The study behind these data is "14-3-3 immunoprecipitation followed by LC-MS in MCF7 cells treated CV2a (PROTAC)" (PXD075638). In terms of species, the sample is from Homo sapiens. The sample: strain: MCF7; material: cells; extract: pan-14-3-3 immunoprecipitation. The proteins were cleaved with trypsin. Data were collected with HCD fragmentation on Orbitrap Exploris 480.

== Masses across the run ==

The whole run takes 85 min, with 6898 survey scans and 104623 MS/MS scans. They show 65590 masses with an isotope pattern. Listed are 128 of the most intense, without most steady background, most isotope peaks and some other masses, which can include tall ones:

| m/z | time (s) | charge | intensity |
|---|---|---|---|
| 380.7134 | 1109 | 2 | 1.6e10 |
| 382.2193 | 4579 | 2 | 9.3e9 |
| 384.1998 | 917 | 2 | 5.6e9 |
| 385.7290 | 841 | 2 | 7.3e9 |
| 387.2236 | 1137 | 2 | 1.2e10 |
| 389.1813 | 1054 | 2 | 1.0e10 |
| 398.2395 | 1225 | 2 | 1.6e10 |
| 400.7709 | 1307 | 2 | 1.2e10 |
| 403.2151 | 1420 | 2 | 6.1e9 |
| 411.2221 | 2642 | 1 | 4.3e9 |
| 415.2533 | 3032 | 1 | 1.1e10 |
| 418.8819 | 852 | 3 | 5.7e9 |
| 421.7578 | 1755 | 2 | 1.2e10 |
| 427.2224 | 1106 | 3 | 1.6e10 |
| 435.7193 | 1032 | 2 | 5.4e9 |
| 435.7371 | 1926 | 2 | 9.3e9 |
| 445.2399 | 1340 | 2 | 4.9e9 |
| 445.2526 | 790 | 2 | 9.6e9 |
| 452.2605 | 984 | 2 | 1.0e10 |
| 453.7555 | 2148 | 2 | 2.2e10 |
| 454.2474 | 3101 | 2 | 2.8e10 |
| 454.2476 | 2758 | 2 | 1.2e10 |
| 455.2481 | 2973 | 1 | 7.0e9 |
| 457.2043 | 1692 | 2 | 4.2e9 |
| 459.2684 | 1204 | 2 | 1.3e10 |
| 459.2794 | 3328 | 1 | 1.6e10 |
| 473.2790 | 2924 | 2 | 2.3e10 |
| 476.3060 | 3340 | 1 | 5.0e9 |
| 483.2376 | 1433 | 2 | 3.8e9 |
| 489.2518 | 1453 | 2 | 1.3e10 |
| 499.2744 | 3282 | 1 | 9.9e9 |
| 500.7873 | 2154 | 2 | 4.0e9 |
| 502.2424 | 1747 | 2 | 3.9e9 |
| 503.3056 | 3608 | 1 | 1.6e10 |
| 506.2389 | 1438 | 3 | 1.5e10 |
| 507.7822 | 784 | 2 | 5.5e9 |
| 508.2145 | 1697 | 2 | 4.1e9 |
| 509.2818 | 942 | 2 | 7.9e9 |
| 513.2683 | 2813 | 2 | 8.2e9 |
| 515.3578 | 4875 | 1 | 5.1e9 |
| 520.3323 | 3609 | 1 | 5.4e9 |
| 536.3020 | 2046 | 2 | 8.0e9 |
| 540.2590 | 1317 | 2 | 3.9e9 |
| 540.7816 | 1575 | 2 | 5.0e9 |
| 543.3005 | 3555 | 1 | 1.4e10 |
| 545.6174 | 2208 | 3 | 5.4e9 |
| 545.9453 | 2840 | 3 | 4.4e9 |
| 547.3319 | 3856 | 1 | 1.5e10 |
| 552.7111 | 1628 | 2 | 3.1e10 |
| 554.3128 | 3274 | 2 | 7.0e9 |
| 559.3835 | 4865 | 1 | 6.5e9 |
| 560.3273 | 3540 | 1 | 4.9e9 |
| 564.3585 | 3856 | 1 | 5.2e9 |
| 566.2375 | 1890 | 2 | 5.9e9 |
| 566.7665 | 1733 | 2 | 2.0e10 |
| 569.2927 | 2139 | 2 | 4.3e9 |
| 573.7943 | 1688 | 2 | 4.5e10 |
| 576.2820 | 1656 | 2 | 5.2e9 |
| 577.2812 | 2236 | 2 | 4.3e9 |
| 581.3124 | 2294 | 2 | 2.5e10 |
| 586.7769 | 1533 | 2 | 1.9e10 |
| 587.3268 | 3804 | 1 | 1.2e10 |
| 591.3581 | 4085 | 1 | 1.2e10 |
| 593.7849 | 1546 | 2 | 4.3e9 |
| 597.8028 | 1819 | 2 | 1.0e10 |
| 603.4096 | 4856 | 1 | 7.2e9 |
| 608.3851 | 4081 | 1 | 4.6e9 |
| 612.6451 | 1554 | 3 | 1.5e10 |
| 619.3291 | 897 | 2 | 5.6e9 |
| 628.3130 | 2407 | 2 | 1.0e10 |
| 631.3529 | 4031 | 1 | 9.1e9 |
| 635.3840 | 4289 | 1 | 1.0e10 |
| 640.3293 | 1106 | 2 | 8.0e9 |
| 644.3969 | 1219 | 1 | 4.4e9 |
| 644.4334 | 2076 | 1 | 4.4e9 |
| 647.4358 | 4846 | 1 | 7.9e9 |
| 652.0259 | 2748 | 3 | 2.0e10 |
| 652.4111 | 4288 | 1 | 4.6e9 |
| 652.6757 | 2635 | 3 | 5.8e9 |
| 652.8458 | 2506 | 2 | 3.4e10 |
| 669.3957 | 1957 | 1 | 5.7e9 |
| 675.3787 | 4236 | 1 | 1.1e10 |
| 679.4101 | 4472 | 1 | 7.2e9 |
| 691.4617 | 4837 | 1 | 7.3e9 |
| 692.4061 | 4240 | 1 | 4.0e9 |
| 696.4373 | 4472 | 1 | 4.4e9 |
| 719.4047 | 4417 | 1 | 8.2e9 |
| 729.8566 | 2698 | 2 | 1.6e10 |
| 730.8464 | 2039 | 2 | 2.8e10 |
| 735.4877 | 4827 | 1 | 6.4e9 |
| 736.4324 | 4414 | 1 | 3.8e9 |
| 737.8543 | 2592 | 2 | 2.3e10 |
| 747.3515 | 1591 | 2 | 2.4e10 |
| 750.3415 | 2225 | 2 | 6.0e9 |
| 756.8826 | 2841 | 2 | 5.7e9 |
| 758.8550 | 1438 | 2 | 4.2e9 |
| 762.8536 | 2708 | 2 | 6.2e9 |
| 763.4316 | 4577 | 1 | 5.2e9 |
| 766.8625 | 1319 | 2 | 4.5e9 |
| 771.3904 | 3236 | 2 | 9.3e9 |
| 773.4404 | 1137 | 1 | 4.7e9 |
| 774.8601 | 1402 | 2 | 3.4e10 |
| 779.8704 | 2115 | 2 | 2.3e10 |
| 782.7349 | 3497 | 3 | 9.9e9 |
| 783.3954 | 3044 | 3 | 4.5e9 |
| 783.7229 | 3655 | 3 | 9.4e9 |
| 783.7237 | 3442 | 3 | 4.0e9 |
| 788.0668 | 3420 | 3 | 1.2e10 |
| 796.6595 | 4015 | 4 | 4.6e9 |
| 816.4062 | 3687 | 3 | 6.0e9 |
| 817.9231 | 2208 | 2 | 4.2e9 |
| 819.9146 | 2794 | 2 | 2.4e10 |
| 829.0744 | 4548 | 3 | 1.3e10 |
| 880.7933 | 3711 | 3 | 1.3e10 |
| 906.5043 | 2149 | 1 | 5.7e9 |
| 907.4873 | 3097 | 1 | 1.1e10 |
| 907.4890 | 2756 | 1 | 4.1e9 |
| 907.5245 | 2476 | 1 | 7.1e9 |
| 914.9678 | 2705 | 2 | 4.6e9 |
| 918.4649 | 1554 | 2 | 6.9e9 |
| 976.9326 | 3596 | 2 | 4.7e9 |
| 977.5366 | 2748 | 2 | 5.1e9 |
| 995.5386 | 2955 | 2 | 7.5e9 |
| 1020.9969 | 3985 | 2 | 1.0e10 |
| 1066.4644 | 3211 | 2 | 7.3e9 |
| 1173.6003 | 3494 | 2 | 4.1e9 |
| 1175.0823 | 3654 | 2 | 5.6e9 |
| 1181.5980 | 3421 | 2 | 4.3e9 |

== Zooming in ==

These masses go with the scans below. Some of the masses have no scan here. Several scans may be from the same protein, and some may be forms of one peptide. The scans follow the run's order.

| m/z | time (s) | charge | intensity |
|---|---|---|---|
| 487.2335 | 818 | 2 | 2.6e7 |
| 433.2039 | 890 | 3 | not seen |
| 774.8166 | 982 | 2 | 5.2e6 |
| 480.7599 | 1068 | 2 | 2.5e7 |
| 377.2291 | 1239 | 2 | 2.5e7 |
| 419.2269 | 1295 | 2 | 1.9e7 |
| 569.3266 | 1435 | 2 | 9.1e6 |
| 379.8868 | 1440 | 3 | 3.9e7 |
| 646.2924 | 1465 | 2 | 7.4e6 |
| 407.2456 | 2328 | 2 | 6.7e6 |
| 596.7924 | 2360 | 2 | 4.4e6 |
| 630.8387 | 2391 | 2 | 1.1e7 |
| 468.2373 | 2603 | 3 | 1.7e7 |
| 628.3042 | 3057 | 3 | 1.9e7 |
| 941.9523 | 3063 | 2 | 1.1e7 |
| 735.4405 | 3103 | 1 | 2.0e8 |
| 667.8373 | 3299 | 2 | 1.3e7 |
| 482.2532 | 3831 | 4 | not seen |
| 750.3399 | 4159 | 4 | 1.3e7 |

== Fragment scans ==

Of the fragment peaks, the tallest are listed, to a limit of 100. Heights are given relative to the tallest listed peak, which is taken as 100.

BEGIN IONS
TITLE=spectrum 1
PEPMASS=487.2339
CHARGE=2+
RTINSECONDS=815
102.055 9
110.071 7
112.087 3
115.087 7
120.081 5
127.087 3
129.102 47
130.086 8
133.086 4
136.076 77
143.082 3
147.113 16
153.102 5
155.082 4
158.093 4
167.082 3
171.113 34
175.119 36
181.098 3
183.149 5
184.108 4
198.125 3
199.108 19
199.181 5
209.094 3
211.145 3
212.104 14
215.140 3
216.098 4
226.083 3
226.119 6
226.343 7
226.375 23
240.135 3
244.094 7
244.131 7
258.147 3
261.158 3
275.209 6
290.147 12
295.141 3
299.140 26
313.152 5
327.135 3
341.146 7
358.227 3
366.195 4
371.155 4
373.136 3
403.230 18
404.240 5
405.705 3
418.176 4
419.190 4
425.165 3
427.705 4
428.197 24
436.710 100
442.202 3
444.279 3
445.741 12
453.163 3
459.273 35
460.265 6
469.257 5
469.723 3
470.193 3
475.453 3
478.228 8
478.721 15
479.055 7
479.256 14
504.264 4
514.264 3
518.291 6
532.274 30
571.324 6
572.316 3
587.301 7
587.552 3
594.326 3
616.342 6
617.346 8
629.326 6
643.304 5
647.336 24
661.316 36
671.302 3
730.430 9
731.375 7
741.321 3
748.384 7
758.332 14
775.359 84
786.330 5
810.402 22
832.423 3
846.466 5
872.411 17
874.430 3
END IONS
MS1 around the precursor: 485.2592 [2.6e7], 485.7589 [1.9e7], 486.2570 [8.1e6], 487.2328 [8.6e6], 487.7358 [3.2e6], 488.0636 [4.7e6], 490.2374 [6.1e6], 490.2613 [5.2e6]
Peak assignments: {"y1": 175.119, "y2": 290.147, "y3": 403.230, "y4": 532.274, "y5": 661.316, "y6": 775.359, "y7": 872.411, "y7 2+": 436.710, "b2": 199.108, "b3": 313.152, "y1-NH3": 158.093, "y4-H2O": 514.264, "y5-H2O": 643.304, "y6-NH3": 758.332, "y7-H2O 2+": 427.705, "y7-NH3 2+": 428.197, "b2-H2O": 181.098, "b3-H2O": 295.141, "b4-NH3": 425.165, "a2": 171.113, "parent-H2O 2+": 478.228, "parent-NH3 2+": 478.721, "int. PN-CO": 184.108, "int. PN": 212.104, "int. NE-CO": 216.098, "int. NE-H2O": 226.083, "int. NE": 244.094, "int. PNE": 341.146, "int. NEE": 373.136, "int. PNEE": 470.193, "E immonium": 102.055, "R-NH3 immonium": 112.087}
Call: TPNEEIDR (confidence 0.99)
Protein: Dedicator of cytokinesis protein 7 (DOCK7, Q96N67)

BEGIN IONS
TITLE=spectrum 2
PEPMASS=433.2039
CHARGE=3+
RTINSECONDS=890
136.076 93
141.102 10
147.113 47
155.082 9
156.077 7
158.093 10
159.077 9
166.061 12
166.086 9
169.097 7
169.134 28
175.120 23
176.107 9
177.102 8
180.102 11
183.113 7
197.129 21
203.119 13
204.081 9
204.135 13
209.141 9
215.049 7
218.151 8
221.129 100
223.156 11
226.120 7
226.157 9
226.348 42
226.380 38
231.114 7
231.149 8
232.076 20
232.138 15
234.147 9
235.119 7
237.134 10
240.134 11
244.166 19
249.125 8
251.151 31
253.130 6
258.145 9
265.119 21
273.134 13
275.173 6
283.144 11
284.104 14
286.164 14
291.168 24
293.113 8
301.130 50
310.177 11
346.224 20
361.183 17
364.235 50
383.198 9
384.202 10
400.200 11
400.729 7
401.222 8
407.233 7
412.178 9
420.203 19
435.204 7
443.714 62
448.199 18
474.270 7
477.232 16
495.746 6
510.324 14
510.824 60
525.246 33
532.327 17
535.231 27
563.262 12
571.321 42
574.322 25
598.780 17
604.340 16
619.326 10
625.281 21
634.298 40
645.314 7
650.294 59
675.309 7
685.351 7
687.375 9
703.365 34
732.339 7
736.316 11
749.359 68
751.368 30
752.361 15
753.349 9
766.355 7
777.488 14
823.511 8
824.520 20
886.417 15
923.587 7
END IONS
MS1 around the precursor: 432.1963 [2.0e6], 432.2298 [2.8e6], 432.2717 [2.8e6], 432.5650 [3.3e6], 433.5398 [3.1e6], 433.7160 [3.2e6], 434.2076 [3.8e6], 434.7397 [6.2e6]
Peak assignments: {"y1": 147.113, "y2": 275.173, "y4": 563.262, "y5": 650.294, "y6": 749.359, "y7": 886.417, "y7 2+": 443.714, "y8 2+": 525.246, "y9 2+": 598.780, "b2": 249.125, "y2-NH3": 258.145, "y6-NH3": 732.339, "y7-NH3 2+": 435.204, "b2-H2O": 231.114, "a2": 221.129, "int. YHV": 400.200, "int. FYH": 448.199, "Y immonium": 136.076}
Call: TFYHVSC(+57.02)QQK (confidence 0.99)
Protein: Dedicator of cytokinesis protein 7 (DOCK7, Q96N67)

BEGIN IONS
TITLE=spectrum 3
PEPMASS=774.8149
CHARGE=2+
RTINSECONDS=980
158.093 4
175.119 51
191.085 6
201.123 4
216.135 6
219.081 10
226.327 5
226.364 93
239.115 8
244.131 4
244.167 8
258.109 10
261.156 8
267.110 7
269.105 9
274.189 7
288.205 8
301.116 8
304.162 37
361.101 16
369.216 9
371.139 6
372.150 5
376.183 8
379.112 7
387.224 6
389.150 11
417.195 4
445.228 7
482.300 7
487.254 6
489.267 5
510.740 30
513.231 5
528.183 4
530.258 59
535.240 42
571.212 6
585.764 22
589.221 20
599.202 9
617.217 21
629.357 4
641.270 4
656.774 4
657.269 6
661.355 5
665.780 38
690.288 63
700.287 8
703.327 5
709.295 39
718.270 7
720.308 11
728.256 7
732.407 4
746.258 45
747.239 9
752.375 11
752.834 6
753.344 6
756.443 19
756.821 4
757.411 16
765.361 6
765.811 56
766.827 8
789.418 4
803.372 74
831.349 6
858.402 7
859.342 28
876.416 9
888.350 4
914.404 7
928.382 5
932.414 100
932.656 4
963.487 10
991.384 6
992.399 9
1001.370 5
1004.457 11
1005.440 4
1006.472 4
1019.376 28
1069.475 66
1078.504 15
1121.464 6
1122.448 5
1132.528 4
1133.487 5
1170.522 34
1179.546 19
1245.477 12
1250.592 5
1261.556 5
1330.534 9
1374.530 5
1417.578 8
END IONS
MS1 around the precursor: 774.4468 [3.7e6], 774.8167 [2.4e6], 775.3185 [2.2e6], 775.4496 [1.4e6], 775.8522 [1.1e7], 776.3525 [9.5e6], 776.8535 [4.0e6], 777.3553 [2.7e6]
Peak assignments: {"y1": 175.119, "y2": 304.162, "y4": 530.258, "y5": 690.288, "y6": 803.372, "y7": 932.414, "y8": 1069.475, "y8 2+": 535.240, "y9": 1170.522, "y9 2+": 585.764, "y10 2+": 665.780, "y11": 1417.578, "y11 2+": 709.295, "b2": 219.081, "b3": 379.112, "b5": 617.217, "b6": 746.258, "b7": 859.342, "b8": 1019.376, "b10": 1245.477, "y1-NH3": 158.093, "y4-NH3": 513.231, "y7-H2O": 914.404, "y10-H2O 2+": 656.774, "y10-NH3 2+": 657.269, "y11-H2O 2+": 700.287, "b3-H2O": 361.101, "b5-H2O": 599.202, "b6-H2O": 728.256, "b8-H2O": 1001.370, "a2": 191.085, "a5": 589.221, "a6": 718.270, "a7": 831.349, "a8": 991.384, "parent-H2O 2+": 765.811, "int. TH": 239.115, "int. HE": 267.110}
Call: MSC(+57.02)THELC(+57.02)PEER (confidence 0.99)
Protein: Nck-associated protein 1 (NCKAP1, Q9Y2A7)

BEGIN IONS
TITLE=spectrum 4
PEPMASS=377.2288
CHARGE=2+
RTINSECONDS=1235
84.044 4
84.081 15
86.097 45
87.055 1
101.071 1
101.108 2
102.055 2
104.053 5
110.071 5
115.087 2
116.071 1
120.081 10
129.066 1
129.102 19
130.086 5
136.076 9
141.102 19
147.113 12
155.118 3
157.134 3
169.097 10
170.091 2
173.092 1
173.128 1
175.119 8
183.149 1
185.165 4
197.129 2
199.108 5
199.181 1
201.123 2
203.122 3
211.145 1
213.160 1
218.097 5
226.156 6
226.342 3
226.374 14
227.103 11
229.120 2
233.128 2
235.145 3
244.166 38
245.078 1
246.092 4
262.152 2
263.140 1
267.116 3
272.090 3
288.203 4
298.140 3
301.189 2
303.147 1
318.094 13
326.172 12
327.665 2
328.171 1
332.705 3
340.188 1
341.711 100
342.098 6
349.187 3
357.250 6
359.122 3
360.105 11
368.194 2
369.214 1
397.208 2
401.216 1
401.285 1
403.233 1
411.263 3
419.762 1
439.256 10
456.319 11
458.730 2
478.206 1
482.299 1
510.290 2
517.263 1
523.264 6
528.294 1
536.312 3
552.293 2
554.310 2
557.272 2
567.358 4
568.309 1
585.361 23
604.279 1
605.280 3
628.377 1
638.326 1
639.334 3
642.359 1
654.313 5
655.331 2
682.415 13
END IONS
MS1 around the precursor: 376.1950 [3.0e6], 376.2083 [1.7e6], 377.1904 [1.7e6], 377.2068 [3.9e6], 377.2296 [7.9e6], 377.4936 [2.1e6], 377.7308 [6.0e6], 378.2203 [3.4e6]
Peak assignments: {"y1": 147.113, "y2": 244.166, "y3": 357.250, "y4": 456.319, "y5": 585.361, "y6": 682.415, "y6 2+": 341.711, "b2": 169.097, "b3": 298.140, "b4": 397.208, "b5": 510.290, "y1-H2O": 129.102, "y1-NH3": 130.086, "y2-H2O": 226.156, "y6-H2O 2+": 332.705, "a2": 141.102, "a4": 369.214, "a5": 482.299, "int. LP-CO": 183.149, "int. VL-CO": 185.165, "int. PE-CO": 199.108, "int. EV-CO": 201.123, "int. LP": 211.145, "int. VL": 213.160, "int. PE": 227.103, "int. EV": 229.120, "int. PEV": 326.172, "int. PEVL": 439.256, "int. PEVLP": 536.312, "E-H2O immonium": 84.044, "K-NH3 immonium": 84.081, "L/I immonium": 86.097, "K immonium": 101.108, "E immonium": 102.055}
Call: APEVLPK (confidence 0.99)
Protein: Cytochrome c oxidase subunit 6C (COX6C, P09669)

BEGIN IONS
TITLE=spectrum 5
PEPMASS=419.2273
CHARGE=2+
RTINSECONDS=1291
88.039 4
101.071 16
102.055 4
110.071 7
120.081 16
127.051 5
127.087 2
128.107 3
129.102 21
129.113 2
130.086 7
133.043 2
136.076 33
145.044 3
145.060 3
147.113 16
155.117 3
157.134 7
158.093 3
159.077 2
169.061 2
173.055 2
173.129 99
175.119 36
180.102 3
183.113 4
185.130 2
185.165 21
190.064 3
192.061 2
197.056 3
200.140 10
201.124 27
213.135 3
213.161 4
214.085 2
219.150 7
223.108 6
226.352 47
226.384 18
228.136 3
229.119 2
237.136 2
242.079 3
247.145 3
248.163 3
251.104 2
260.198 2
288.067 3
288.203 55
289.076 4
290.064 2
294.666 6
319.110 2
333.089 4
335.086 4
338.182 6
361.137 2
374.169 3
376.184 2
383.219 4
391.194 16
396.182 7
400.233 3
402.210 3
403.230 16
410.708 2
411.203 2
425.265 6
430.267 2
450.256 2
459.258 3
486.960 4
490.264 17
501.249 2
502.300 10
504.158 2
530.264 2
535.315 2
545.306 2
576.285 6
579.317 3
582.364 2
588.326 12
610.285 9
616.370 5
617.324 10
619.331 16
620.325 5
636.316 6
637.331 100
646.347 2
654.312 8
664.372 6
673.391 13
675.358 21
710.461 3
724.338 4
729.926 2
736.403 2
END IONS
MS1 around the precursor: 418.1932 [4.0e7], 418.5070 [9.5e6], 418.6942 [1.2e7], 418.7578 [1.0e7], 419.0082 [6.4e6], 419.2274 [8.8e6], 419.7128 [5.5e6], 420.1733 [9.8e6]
Peak assignments: {"y1": 175.119, "y3": 391.194, "y4": 490.264, "y5": 637.331, "y6": 736.403, "b2": 201.124, "y1-NH3": 158.093, "y3-NH3": 374.169, "b2-H2O": 183.113, "a2": 173.129, "E immonium": 102.055, "F immonium": 120.081, "R immonium": 129.113}
Call: TVFVSER (confidence 0.99)
Protein: Sideroflexin-2 (SFXN2, Q96NB2)

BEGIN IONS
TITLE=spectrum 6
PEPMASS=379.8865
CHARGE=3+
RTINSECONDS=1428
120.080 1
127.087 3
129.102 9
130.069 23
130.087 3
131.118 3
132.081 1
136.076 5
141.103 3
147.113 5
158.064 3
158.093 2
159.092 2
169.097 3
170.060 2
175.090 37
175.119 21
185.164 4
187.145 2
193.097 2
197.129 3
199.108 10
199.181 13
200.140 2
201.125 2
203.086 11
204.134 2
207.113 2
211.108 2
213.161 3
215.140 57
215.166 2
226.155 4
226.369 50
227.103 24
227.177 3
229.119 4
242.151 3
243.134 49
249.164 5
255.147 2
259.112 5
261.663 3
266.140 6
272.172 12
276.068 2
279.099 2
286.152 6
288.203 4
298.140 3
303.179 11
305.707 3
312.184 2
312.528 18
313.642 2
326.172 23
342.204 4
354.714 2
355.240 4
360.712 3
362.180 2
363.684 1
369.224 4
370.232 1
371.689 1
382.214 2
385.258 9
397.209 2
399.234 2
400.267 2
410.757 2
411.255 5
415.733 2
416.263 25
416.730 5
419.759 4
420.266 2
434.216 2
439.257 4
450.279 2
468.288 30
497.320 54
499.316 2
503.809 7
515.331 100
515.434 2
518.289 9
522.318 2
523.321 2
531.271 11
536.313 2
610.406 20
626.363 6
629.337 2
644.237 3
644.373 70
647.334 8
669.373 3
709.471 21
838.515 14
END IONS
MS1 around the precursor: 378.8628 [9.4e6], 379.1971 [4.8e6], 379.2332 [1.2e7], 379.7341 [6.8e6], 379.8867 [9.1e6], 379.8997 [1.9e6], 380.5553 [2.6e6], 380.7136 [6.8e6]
Peak assignments: {"y1": 175.119, "y2": 272.172, "y3": 400.267, "y4": 497.320, "y4 2+": 249.164, "y5": 610.406, "y5 2+": 305.707, "y6": 709.471, "y6 2+": 355.240, "y7": 838.515, "y7 2+": 419.759, "y8 2+": 468.288, "y8 3+": 312.528, "y9 2+": 503.809, "b2": 203.086, "y1-NH3": 158.093, "y2-NH3": 255.147, "y7-H2O 2+": 410.757, "y7-NH3 2+": 411.255, "a2": 175.090, "int. APE": 298.140, "int. PEV": 326.172, "int. EVL": 342.204, "int. APEV": 397.209, "int. PEVL": 439.257}
Call: MAPEVLPKPR (confidence 0.99)
Protein: Cytochrome c oxidase subunit 6C (COX6C, P09669)

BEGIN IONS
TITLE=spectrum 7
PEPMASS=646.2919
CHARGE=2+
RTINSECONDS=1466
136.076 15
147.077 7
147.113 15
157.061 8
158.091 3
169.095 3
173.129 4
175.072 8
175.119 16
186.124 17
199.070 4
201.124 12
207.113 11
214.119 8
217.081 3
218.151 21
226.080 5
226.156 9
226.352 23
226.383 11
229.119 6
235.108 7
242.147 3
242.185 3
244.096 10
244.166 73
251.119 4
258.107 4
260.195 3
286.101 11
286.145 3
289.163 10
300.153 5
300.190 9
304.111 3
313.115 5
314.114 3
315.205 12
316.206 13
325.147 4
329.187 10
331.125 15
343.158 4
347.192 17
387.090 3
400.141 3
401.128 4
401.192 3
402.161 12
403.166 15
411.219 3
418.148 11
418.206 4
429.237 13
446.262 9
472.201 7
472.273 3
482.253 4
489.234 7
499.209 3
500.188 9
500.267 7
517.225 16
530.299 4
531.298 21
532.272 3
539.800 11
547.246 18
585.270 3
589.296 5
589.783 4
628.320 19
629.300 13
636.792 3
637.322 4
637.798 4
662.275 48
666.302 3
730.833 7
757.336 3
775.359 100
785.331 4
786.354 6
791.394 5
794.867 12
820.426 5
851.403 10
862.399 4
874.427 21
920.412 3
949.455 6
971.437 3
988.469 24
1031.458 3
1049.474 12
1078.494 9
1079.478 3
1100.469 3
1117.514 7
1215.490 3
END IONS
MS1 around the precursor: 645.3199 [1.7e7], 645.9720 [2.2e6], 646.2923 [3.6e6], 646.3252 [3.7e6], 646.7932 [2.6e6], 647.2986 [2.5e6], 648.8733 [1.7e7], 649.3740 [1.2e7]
Peak assignments: {"y1": 175.119, "y3": 289.163, "y4": 418.206, "y5": 547.246, "y6": 662.275, "y7": 775.359, "y8": 874.427, "y9": 988.469, "y10": 1117.514, "b2": 175.072, "b3": 304.111, "b5": 517.225, "y1-NH3": 158.091, "y9-NH3": 971.437, "b2-H2O": 157.061, "b3-H2O": 286.101, "b4-NH3": 401.128, "a2": 147.077, "a5": 489.234, "int. EGG-H2O": 226.080, "int. EGG": 244.096, "int. SEN-H2O": 313.115, "int. SEN": 331.125}
Call: SSENVLDEEGGR (confidence 0.99)
Protein: Microtubule-associated serine/threonine-protein kinase 3 (MAST3, O60307)

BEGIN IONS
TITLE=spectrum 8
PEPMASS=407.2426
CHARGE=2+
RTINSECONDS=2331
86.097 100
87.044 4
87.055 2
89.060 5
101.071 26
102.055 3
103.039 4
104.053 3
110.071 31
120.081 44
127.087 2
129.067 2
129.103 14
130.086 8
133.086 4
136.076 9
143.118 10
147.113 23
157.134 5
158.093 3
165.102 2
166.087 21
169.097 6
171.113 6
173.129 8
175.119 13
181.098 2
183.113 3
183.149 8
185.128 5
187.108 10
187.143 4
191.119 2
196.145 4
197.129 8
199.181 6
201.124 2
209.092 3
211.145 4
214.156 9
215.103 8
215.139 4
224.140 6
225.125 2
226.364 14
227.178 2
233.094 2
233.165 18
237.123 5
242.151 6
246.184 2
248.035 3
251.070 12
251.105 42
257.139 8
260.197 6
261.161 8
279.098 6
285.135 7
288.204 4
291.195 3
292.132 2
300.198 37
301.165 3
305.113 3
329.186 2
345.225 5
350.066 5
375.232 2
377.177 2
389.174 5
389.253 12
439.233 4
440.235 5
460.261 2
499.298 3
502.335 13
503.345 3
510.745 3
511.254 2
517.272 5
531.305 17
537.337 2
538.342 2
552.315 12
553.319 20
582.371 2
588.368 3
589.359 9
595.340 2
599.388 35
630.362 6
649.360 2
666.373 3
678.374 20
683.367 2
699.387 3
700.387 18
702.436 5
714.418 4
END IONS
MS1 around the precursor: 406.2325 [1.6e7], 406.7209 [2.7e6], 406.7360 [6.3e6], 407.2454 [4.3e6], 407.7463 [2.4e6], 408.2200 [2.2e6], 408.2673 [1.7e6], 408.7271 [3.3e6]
Peak assignments: {"y1": 175.119, "y2": 288.204, "y3": 389.253, "y4": 502.335, "y5": 599.388, "y5 2+": 300.198, "y6": 714.418, "b2": 215.103, "y1-NH3": 158.093, "y5-H2O 2+": 291.195, "a2": 187.108, "L/I immonium": 86.097}
Call: VDPLTLR (confidence 0.90)
Protein: Caspase recruitment domain-containing protein 10 (CARD10, Q9BWT7)

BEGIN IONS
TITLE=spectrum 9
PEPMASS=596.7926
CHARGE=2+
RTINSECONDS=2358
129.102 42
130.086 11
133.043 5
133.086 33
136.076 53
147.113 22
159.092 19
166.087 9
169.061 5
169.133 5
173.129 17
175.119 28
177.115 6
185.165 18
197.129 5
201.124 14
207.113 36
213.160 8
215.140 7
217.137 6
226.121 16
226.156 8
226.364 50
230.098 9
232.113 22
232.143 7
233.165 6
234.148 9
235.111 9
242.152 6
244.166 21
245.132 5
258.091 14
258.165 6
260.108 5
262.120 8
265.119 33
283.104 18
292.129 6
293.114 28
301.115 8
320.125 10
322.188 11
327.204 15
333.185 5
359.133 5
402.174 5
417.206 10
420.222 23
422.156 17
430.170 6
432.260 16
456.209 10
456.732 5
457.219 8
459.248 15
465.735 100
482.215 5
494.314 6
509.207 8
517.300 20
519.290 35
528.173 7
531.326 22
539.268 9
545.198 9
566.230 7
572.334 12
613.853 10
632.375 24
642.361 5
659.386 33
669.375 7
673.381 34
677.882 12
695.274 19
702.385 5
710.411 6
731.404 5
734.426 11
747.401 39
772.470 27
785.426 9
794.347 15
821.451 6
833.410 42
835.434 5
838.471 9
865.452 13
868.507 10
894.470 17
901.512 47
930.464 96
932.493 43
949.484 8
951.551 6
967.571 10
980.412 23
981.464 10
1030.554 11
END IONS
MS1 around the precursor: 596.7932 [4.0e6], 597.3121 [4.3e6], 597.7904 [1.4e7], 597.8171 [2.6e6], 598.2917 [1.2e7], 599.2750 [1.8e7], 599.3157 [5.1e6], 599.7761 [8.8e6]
Peak assignments: {"y1": 175.119, "y2": 322.188, "y3": 459.248, "y4": 572.334, "y5": 673.381, "y6": 833.410, "y6 2+": 417.206, "y7": 930.464, "y7 2+": 465.735, "y8 2+": 539.268, "b3": 262.120, "y7-H2O 2+": 456.732, "y7-NH3 2+": 457.219, "C(cam) immonium": 133.043}
Call: GGFPC(+57.02)TLHFR picked at isotope +1 (confidence 0.90)
Protein: Tyrosine-protein phosphatase non-receptor type 3 (PTPN3, P26045)
Probably mixed in: YEELQVTVGR (2+, m/z 597.31): y2 232.143, b2 293.114, b3 422.156, y4 432.260, y5 531.326, y6 659.386, y7 772.470, y8 901.512, y9 1030.554

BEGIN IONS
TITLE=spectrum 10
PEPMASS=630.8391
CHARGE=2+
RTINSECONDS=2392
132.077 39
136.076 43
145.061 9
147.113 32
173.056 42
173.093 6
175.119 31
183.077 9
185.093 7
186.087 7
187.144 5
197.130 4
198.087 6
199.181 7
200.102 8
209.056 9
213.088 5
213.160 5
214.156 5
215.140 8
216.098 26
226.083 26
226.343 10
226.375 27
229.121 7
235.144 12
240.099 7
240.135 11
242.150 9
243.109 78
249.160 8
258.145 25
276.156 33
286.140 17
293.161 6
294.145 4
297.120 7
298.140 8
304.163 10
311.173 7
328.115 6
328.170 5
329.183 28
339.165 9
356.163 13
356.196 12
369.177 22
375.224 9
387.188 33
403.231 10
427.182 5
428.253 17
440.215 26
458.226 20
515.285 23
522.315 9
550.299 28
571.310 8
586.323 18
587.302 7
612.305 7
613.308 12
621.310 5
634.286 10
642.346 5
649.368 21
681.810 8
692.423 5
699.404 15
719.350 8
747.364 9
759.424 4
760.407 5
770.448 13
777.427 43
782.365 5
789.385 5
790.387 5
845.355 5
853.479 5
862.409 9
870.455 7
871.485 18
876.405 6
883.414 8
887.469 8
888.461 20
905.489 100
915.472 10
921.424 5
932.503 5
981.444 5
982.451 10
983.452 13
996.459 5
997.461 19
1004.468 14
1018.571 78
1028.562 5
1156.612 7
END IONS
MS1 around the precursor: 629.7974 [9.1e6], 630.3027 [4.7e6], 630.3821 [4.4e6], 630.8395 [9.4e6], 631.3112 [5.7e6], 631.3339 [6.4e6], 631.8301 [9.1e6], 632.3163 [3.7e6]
Peak assignments: {"y1": 175.119, "y2": 304.163, "y3": 403.231, "y4": 550.299, "y5": 649.368, "y6": 777.427, "y7": 905.489, "y8": 1018.571, "b2": 243.109, "b3": 356.196, "b5": 612.305, "y6-H2O": 759.424, "y6-NH3": 760.407, "y7-H2O": 887.469, "y7-NH3": 888.461, "b2-NH3": 226.083, "b3-NH3": 339.165}
Call: NQIQQVFVER (confidence 0.99)
Protein: Microtubule-associated serine/threonine-protein kinase 3 (MAST3, O60307)

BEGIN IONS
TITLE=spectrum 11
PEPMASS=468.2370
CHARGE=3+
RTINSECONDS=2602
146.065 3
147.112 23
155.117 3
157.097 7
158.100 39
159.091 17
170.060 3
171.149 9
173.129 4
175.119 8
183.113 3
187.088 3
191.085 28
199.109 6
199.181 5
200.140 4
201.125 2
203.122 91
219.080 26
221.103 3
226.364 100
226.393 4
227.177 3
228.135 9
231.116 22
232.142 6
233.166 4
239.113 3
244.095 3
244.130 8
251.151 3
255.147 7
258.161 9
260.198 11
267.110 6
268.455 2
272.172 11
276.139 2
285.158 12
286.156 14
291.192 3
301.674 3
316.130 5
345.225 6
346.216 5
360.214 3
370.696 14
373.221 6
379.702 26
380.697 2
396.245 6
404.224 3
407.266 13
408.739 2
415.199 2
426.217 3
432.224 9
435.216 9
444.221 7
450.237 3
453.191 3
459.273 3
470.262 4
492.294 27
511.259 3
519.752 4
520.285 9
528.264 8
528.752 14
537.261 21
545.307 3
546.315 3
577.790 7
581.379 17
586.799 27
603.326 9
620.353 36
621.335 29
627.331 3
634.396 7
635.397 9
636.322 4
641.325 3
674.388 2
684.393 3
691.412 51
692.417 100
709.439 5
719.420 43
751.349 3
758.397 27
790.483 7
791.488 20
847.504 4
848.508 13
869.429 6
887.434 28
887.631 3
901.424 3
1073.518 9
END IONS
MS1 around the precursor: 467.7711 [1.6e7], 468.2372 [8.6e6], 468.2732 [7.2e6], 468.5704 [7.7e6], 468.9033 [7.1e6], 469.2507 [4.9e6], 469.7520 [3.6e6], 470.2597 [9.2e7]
Peak assignments: {"y1": 175.119, "y2": 272.172, "y3": 373.221, "y4": 520.285, "y5": 621.335, "y6": 758.397, "y6 2+": 379.702, "y7": 887.434, "y7 2+": 444.221, "y8": 1073.518, "y8 2+": 537.261, "y9 2+": 586.799, "y10 2+": 636.322, "b2": 231.116, "y2-NH3": 255.147, "y5-H2O": 603.326, "y6-H2O 2+": 370.696, "y7-H2O": 869.429, "y7-H2O 2+": 435.216, "y8-H2O 2+": 528.264, "y8-NH3 2+": 528.752, "y9-H2O 2+": 577.790, "y10-H2O 2+": 627.331, "a2": 203.122, "int. VWE": 415.199, "int. WEH": 453.191, "W immonium": 159.091}
Call: MVVWEHTFTPR (confidence 0.99)
Protein: Nck-associated protein 1 (NCKAP1, Q9Y2A7)

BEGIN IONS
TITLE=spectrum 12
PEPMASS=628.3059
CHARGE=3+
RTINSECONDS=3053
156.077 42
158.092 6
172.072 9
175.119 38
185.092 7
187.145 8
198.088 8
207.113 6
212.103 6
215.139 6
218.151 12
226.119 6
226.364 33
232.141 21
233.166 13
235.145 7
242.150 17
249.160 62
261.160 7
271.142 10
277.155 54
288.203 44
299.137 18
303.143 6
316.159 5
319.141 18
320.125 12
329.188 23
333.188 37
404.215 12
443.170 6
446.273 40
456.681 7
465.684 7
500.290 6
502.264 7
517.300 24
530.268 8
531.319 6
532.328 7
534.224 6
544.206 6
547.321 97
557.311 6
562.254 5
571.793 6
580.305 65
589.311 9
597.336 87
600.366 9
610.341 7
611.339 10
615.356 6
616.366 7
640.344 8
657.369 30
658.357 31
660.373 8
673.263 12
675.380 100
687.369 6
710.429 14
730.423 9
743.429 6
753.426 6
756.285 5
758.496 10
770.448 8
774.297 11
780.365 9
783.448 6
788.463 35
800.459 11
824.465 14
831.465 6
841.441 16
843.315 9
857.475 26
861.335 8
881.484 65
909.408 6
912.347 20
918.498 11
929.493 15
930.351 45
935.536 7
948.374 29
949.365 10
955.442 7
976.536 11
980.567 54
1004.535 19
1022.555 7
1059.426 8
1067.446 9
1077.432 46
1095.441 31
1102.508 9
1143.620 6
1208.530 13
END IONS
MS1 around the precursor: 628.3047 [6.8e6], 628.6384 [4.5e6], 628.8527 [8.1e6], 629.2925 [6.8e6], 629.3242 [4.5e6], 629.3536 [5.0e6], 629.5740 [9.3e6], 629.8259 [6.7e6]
Peak assignments: {"y1": 175.119, "y2": 232.141, "y3": 333.188, "y4": 446.273, "y5": 547.321, "y6": 675.380, "y7": 788.463, "y8": 935.536, "y9": 1022.555, "b4": 443.170, "b6": 673.263, "b8": 861.335, "b9": 948.374, "b10": 1095.441, "b11": 1208.530, "y1-NH3": 158.092, "y3-NH3": 316.159, "y6-H2O": 657.369, "y6-NH3": 658.357, "y6-H2O 2+": 329.188, "y7-H2O": 770.448, "y8-NH3": 918.498, "b9-H2O 2+": 465.684, "b10-H2O": 1077.432, "a10": 1067.446, "int. TL-CO": 187.145, "int. TL": 215.139, "int. FL-CO": 233.166, "int. LQ": 242.150, "int. FL": 261.160}
Call: MSSHTETSSFLQTLTGR (confidence 0.99)
Protein: Dedicator of cytokinesis protein 7 (DOCK7, Q96N67)
Probably mixed in: IYVGNLPPDIR (2+, m/z 628.85): b2 277.155, y2 288.203, y5 597.336, b6 660.373, y7 824.465, y8 881.484, y10 1143.620

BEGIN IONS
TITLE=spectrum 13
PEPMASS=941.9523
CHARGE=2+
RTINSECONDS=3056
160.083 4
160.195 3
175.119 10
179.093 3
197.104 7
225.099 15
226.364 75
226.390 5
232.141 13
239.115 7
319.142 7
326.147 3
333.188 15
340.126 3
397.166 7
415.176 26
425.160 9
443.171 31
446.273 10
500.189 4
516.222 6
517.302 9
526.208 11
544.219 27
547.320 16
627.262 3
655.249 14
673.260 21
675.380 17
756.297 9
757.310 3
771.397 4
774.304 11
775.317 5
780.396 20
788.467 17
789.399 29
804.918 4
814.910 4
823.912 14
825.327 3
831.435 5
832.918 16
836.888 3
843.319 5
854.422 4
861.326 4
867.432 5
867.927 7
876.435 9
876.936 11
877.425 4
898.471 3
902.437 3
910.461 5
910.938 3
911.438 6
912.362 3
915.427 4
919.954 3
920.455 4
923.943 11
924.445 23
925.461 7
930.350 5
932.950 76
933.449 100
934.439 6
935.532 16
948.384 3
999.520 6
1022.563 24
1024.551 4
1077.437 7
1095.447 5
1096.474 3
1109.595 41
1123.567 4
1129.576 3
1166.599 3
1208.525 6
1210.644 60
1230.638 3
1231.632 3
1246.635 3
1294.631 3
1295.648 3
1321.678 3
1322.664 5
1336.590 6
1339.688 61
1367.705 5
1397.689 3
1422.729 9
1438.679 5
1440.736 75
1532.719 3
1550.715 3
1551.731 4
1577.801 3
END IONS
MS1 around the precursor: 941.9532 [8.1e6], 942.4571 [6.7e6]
The same neutral mass as scan 12, at another charge and at about the same time. The peaks in common include scan 12's y2, y3, y4, y5, y6, y7, y8 and y9.
Peak assignments: {"y1": 175.119, "y2": 232.141, "y3": 333.188, "y4": 446.273, "y5": 547.320, "y6": 675.380, "y7": 788.467, "y8": 935.532, "y9": 1022.563, "y10": 1109.595, "y11": 1210.644, "y12": 1339.688, "y13": 1440.736, "y14": 1577.801, "y14 2+": 789.399, "y15 2+": 832.918, "y16 2+": 876.435, "b4": 443.171, "b5": 544.219, "b6": 673.260, "b7": 774.304, "b10": 1095.447, "b11": 1208.525, "b12": 1336.590, "b14": 1550.715, "y12-H2O": 1321.678, "y12-NH3": 1322.664, "y13-H2O": 1422.729, "y14-H2O 2+": 780.396, "y15-H2O 2+": 823.912, "y16-H2O 2+": 867.432, "y16-NH3 2+": 867.927, "b4-H2O": 425.160, "b5-H2O": 526.208, "b6-H2O": 655.249, "b7-H2O": 756.297, "b10-H2O": 1077.437, "b14-H2O": 1532.719, "a4": 415.176, "a5": 516.222, "parent-H2O 2+": 932.950, "int. SH-CO": 197.104, "int. SH": 225.099, "int. HT": 239.115, "int. SHT": 326.147, "y16 2+ 13C": 876.936, "parent-H2O 2+ 13C": 933.449, "b14 13C": 1551.731}
Call: MSSHTETSSFLQTLTGR (confidence 0.99)
Protein: Dedicator of cytokinesis protein 7 (DOCK7, Q96N67)

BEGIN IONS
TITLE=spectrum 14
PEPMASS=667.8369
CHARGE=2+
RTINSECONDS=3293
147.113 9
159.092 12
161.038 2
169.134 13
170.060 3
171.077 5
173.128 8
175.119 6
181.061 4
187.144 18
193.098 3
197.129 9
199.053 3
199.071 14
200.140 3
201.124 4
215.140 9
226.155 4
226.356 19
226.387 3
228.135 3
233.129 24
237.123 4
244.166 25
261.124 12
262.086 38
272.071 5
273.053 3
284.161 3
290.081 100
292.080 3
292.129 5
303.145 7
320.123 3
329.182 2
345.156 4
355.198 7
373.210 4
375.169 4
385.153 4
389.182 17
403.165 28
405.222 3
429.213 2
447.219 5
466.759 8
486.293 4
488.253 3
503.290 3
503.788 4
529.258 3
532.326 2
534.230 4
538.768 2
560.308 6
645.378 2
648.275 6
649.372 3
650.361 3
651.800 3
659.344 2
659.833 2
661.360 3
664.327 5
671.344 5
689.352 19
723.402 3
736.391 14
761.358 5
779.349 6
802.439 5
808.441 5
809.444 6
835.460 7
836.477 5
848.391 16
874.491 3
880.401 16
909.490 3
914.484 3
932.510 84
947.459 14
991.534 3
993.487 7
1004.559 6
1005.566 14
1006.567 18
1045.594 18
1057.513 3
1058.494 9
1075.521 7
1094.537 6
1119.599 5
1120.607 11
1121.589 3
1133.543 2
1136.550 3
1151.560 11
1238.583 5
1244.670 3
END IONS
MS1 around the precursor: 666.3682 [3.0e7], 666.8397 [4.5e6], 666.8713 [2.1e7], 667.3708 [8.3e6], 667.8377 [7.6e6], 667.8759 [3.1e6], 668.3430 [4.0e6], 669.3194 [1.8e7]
Peak assignments: {"y1": 147.113, "y2": 244.166, "y3": 373.210, "y4": 486.293, "y6": 736.391, "y7": 835.460, "y8": 932.510, "y8 2+": 466.759, "y9": 1045.594, "b2": 290.081, "b3": 403.165, "y2-H2O": 226.155, "y3-H2O": 355.198, "b2-H2O": 272.071, "b3-H2O": 385.153, "a2": 262.086, "a3": 375.169, "int. PV-CO": 169.134, "int. PV": 197.129, "int. PVS": 284.161, "int. PVSYL": 560.308, "int. PVSYLE": 689.352}
Call: C(+57.02)ELPVSYLEPK (confidence 0.99)
Protein: Sideroflexin-2 (SFXN2, Q96NB2)

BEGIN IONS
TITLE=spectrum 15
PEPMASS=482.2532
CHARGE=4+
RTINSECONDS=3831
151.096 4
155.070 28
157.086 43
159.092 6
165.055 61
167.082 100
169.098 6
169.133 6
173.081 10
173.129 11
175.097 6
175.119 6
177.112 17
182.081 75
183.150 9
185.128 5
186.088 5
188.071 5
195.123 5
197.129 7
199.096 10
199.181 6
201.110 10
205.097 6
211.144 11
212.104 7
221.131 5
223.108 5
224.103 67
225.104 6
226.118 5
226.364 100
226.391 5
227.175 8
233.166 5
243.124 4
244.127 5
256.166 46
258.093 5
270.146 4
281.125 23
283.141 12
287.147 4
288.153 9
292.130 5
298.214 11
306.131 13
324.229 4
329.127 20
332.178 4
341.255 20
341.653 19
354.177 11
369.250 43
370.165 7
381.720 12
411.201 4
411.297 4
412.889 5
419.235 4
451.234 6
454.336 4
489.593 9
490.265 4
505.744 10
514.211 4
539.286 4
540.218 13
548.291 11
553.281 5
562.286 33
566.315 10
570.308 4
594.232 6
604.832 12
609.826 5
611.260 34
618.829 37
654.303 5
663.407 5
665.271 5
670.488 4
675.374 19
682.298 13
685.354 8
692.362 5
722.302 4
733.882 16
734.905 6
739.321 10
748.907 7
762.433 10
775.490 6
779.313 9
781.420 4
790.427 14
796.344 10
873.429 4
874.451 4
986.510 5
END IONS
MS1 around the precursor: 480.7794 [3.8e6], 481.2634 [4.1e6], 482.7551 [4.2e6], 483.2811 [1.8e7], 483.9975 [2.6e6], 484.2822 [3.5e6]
Peak assignments: {"y1": 182.081, "y8 2+": 539.286, "b2": 211.144, "b9": 986.510, "b10 2+": 562.286, "b11 2+": 618.829, "b11 3+": 412.889, "b12 2+": 675.374, "b13 2+": 748.907, "b10-H2O 2+": 553.281, "b11-H2O 2+": 609.826, "b14-H2O 2+": 790.427, "a2": 183.150}
Call: LPATLTDHHHLLFTFY (confidence 0.99)
Protein: Dedicator of cytokinesis protein 7 (DOCK7, Q96N67)

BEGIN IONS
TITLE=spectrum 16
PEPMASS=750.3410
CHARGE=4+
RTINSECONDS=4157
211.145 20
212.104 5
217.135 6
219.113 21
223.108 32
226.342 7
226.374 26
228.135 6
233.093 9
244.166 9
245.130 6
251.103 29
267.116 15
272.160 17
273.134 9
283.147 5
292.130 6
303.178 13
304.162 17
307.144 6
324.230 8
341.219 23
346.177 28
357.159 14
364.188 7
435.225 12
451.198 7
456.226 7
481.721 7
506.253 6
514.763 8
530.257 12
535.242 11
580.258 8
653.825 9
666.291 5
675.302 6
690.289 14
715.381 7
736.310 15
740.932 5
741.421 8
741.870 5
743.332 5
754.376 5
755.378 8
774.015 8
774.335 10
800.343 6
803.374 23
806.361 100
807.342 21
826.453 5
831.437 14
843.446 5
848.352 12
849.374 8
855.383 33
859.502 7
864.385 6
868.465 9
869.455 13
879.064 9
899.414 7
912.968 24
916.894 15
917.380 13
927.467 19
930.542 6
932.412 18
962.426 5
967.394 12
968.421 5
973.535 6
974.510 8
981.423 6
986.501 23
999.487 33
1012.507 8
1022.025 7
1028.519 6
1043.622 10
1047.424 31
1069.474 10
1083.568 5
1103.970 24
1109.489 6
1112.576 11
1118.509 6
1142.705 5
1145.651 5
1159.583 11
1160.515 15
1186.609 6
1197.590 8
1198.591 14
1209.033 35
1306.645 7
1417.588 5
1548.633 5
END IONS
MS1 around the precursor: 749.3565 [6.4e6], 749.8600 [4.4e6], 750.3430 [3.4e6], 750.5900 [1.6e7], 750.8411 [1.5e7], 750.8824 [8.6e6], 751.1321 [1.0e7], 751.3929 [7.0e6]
Compared with scan 3, this peptide measures about 1449.72 Da heavier. The peaks in common include scan 3's y2, y4, y5, y6, y7, y8, y8 2+ and y11.
Peak assignments: {"y2": 304.162, "y4": 530.257, "y5": 690.289, "y6": 803.374, "y7": 932.412, "y8": 1069.474, "y8 2+": 535.242, "y8 3+": 357.159, "y11": 1417.588, "y12": 1548.633, "y13 2+": 848.352, "y14 2+": 916.894, "y15 2+": 967.394, "y16 2+": 1047.424, "y17 2+": 1103.970, "y17 3+": 736.310, "y18 2+": 1160.515, "y18 3+": 774.015, "y19 2+": 1209.033, "y19 3+": 806.361, "y20 3+": 855.383, "y21 3+": 879.064, "b2": 251.103, "b3": 364.188, "b4": 435.225, "b2-H2O": 233.093, "b3-H2O": 346.177, "a2": 223.108, "int. PL": 211.145, "int. FP-CO": 217.135, "int. AF": 219.113, "int. FP": 245.130, "int. SIA": 272.160, "int. PLL": 324.230}
Call: YSIAFPLLC(+57.02)THFMSC(+57.02)THELC(+57.02)PEER (confidence 0.99)
Protein: Nck-associated protein 1 (NCKAP1, Q9Y2A7)

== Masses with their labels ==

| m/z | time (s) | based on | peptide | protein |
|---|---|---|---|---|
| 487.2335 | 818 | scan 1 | TPNEEIDR | DOCK7 |
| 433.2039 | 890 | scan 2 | TFYHVSC(+57.02)QQK | DOCK7 |
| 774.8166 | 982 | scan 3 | MSC(+57.02)THELC(+57.02)PEER | NCKAP1 |
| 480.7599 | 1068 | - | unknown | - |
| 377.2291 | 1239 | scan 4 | APEVLPK | COX6C |
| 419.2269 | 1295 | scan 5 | TVFVSER | SFXN2 |
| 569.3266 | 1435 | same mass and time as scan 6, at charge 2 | MAPEVLPKPR | COX6C |
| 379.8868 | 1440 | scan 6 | MAPEVLPKPR | COX6C |
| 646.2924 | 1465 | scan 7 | SSENVLDEEGGR | MAST3 |
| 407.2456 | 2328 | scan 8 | VDPLTLR | CARD10 |
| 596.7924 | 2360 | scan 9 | GGFPC(+57.02)TLHFR picked at isotope +1 | PTPN3 |
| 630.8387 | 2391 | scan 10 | NQIQQVFVER | MAST3 |
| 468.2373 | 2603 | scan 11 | MVVWEHTFTPR | NCKAP1 |
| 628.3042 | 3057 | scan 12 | MSSHTETSSFLQTLTGR | DOCK7 |
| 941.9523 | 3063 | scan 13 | MSSHTETSSFLQTLTGR | DOCK7 |
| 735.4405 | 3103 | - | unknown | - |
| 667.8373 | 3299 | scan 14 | C(+57.02)ELPVSYLEPK | SFXN2 |
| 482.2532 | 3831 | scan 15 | LPATLTDHHHLLFTFY | DOCK7 |
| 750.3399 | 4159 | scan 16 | YSIAFPLLC(+57.02)THFMSC(+57.02)THELC(+57.02)PEER | NCKAP1 |

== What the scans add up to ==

- Scans 1, 2, 12, 13 and 15: 4 peptides of Dedicator of cytokinesis protein 7 (DOCK7, Q96N67). These scans cover residues 214-221, 636-658 and 962-978 of its 2140 residues.
- Scans 3, 11 and 16: 3 peptides of Nck-associated protein 1 (NCKAP1, Q9Y2A7). These scans cover residues 565-588 and 695-705 of its 1128 residues.
- Scans 4 and 6: 2 peptides of Cytochrome c oxidase subunit 6C (COX6C, P09669). These scans cover residues 1-10 of its 75 residues.
- Scans 5 and 14: 2 peptides of Sideroflexin-2 (SFXN2, Q96NB2). These scans cover residues 35-41 and 290-300 of its 322 residues.
- Scans 7 and 10: 2 peptides of Microtubule-associated serine/threonine-protein kinase 3 (MAST3, O60307). These scans cover residues 134-145 and 407-416 of its 1309 residues.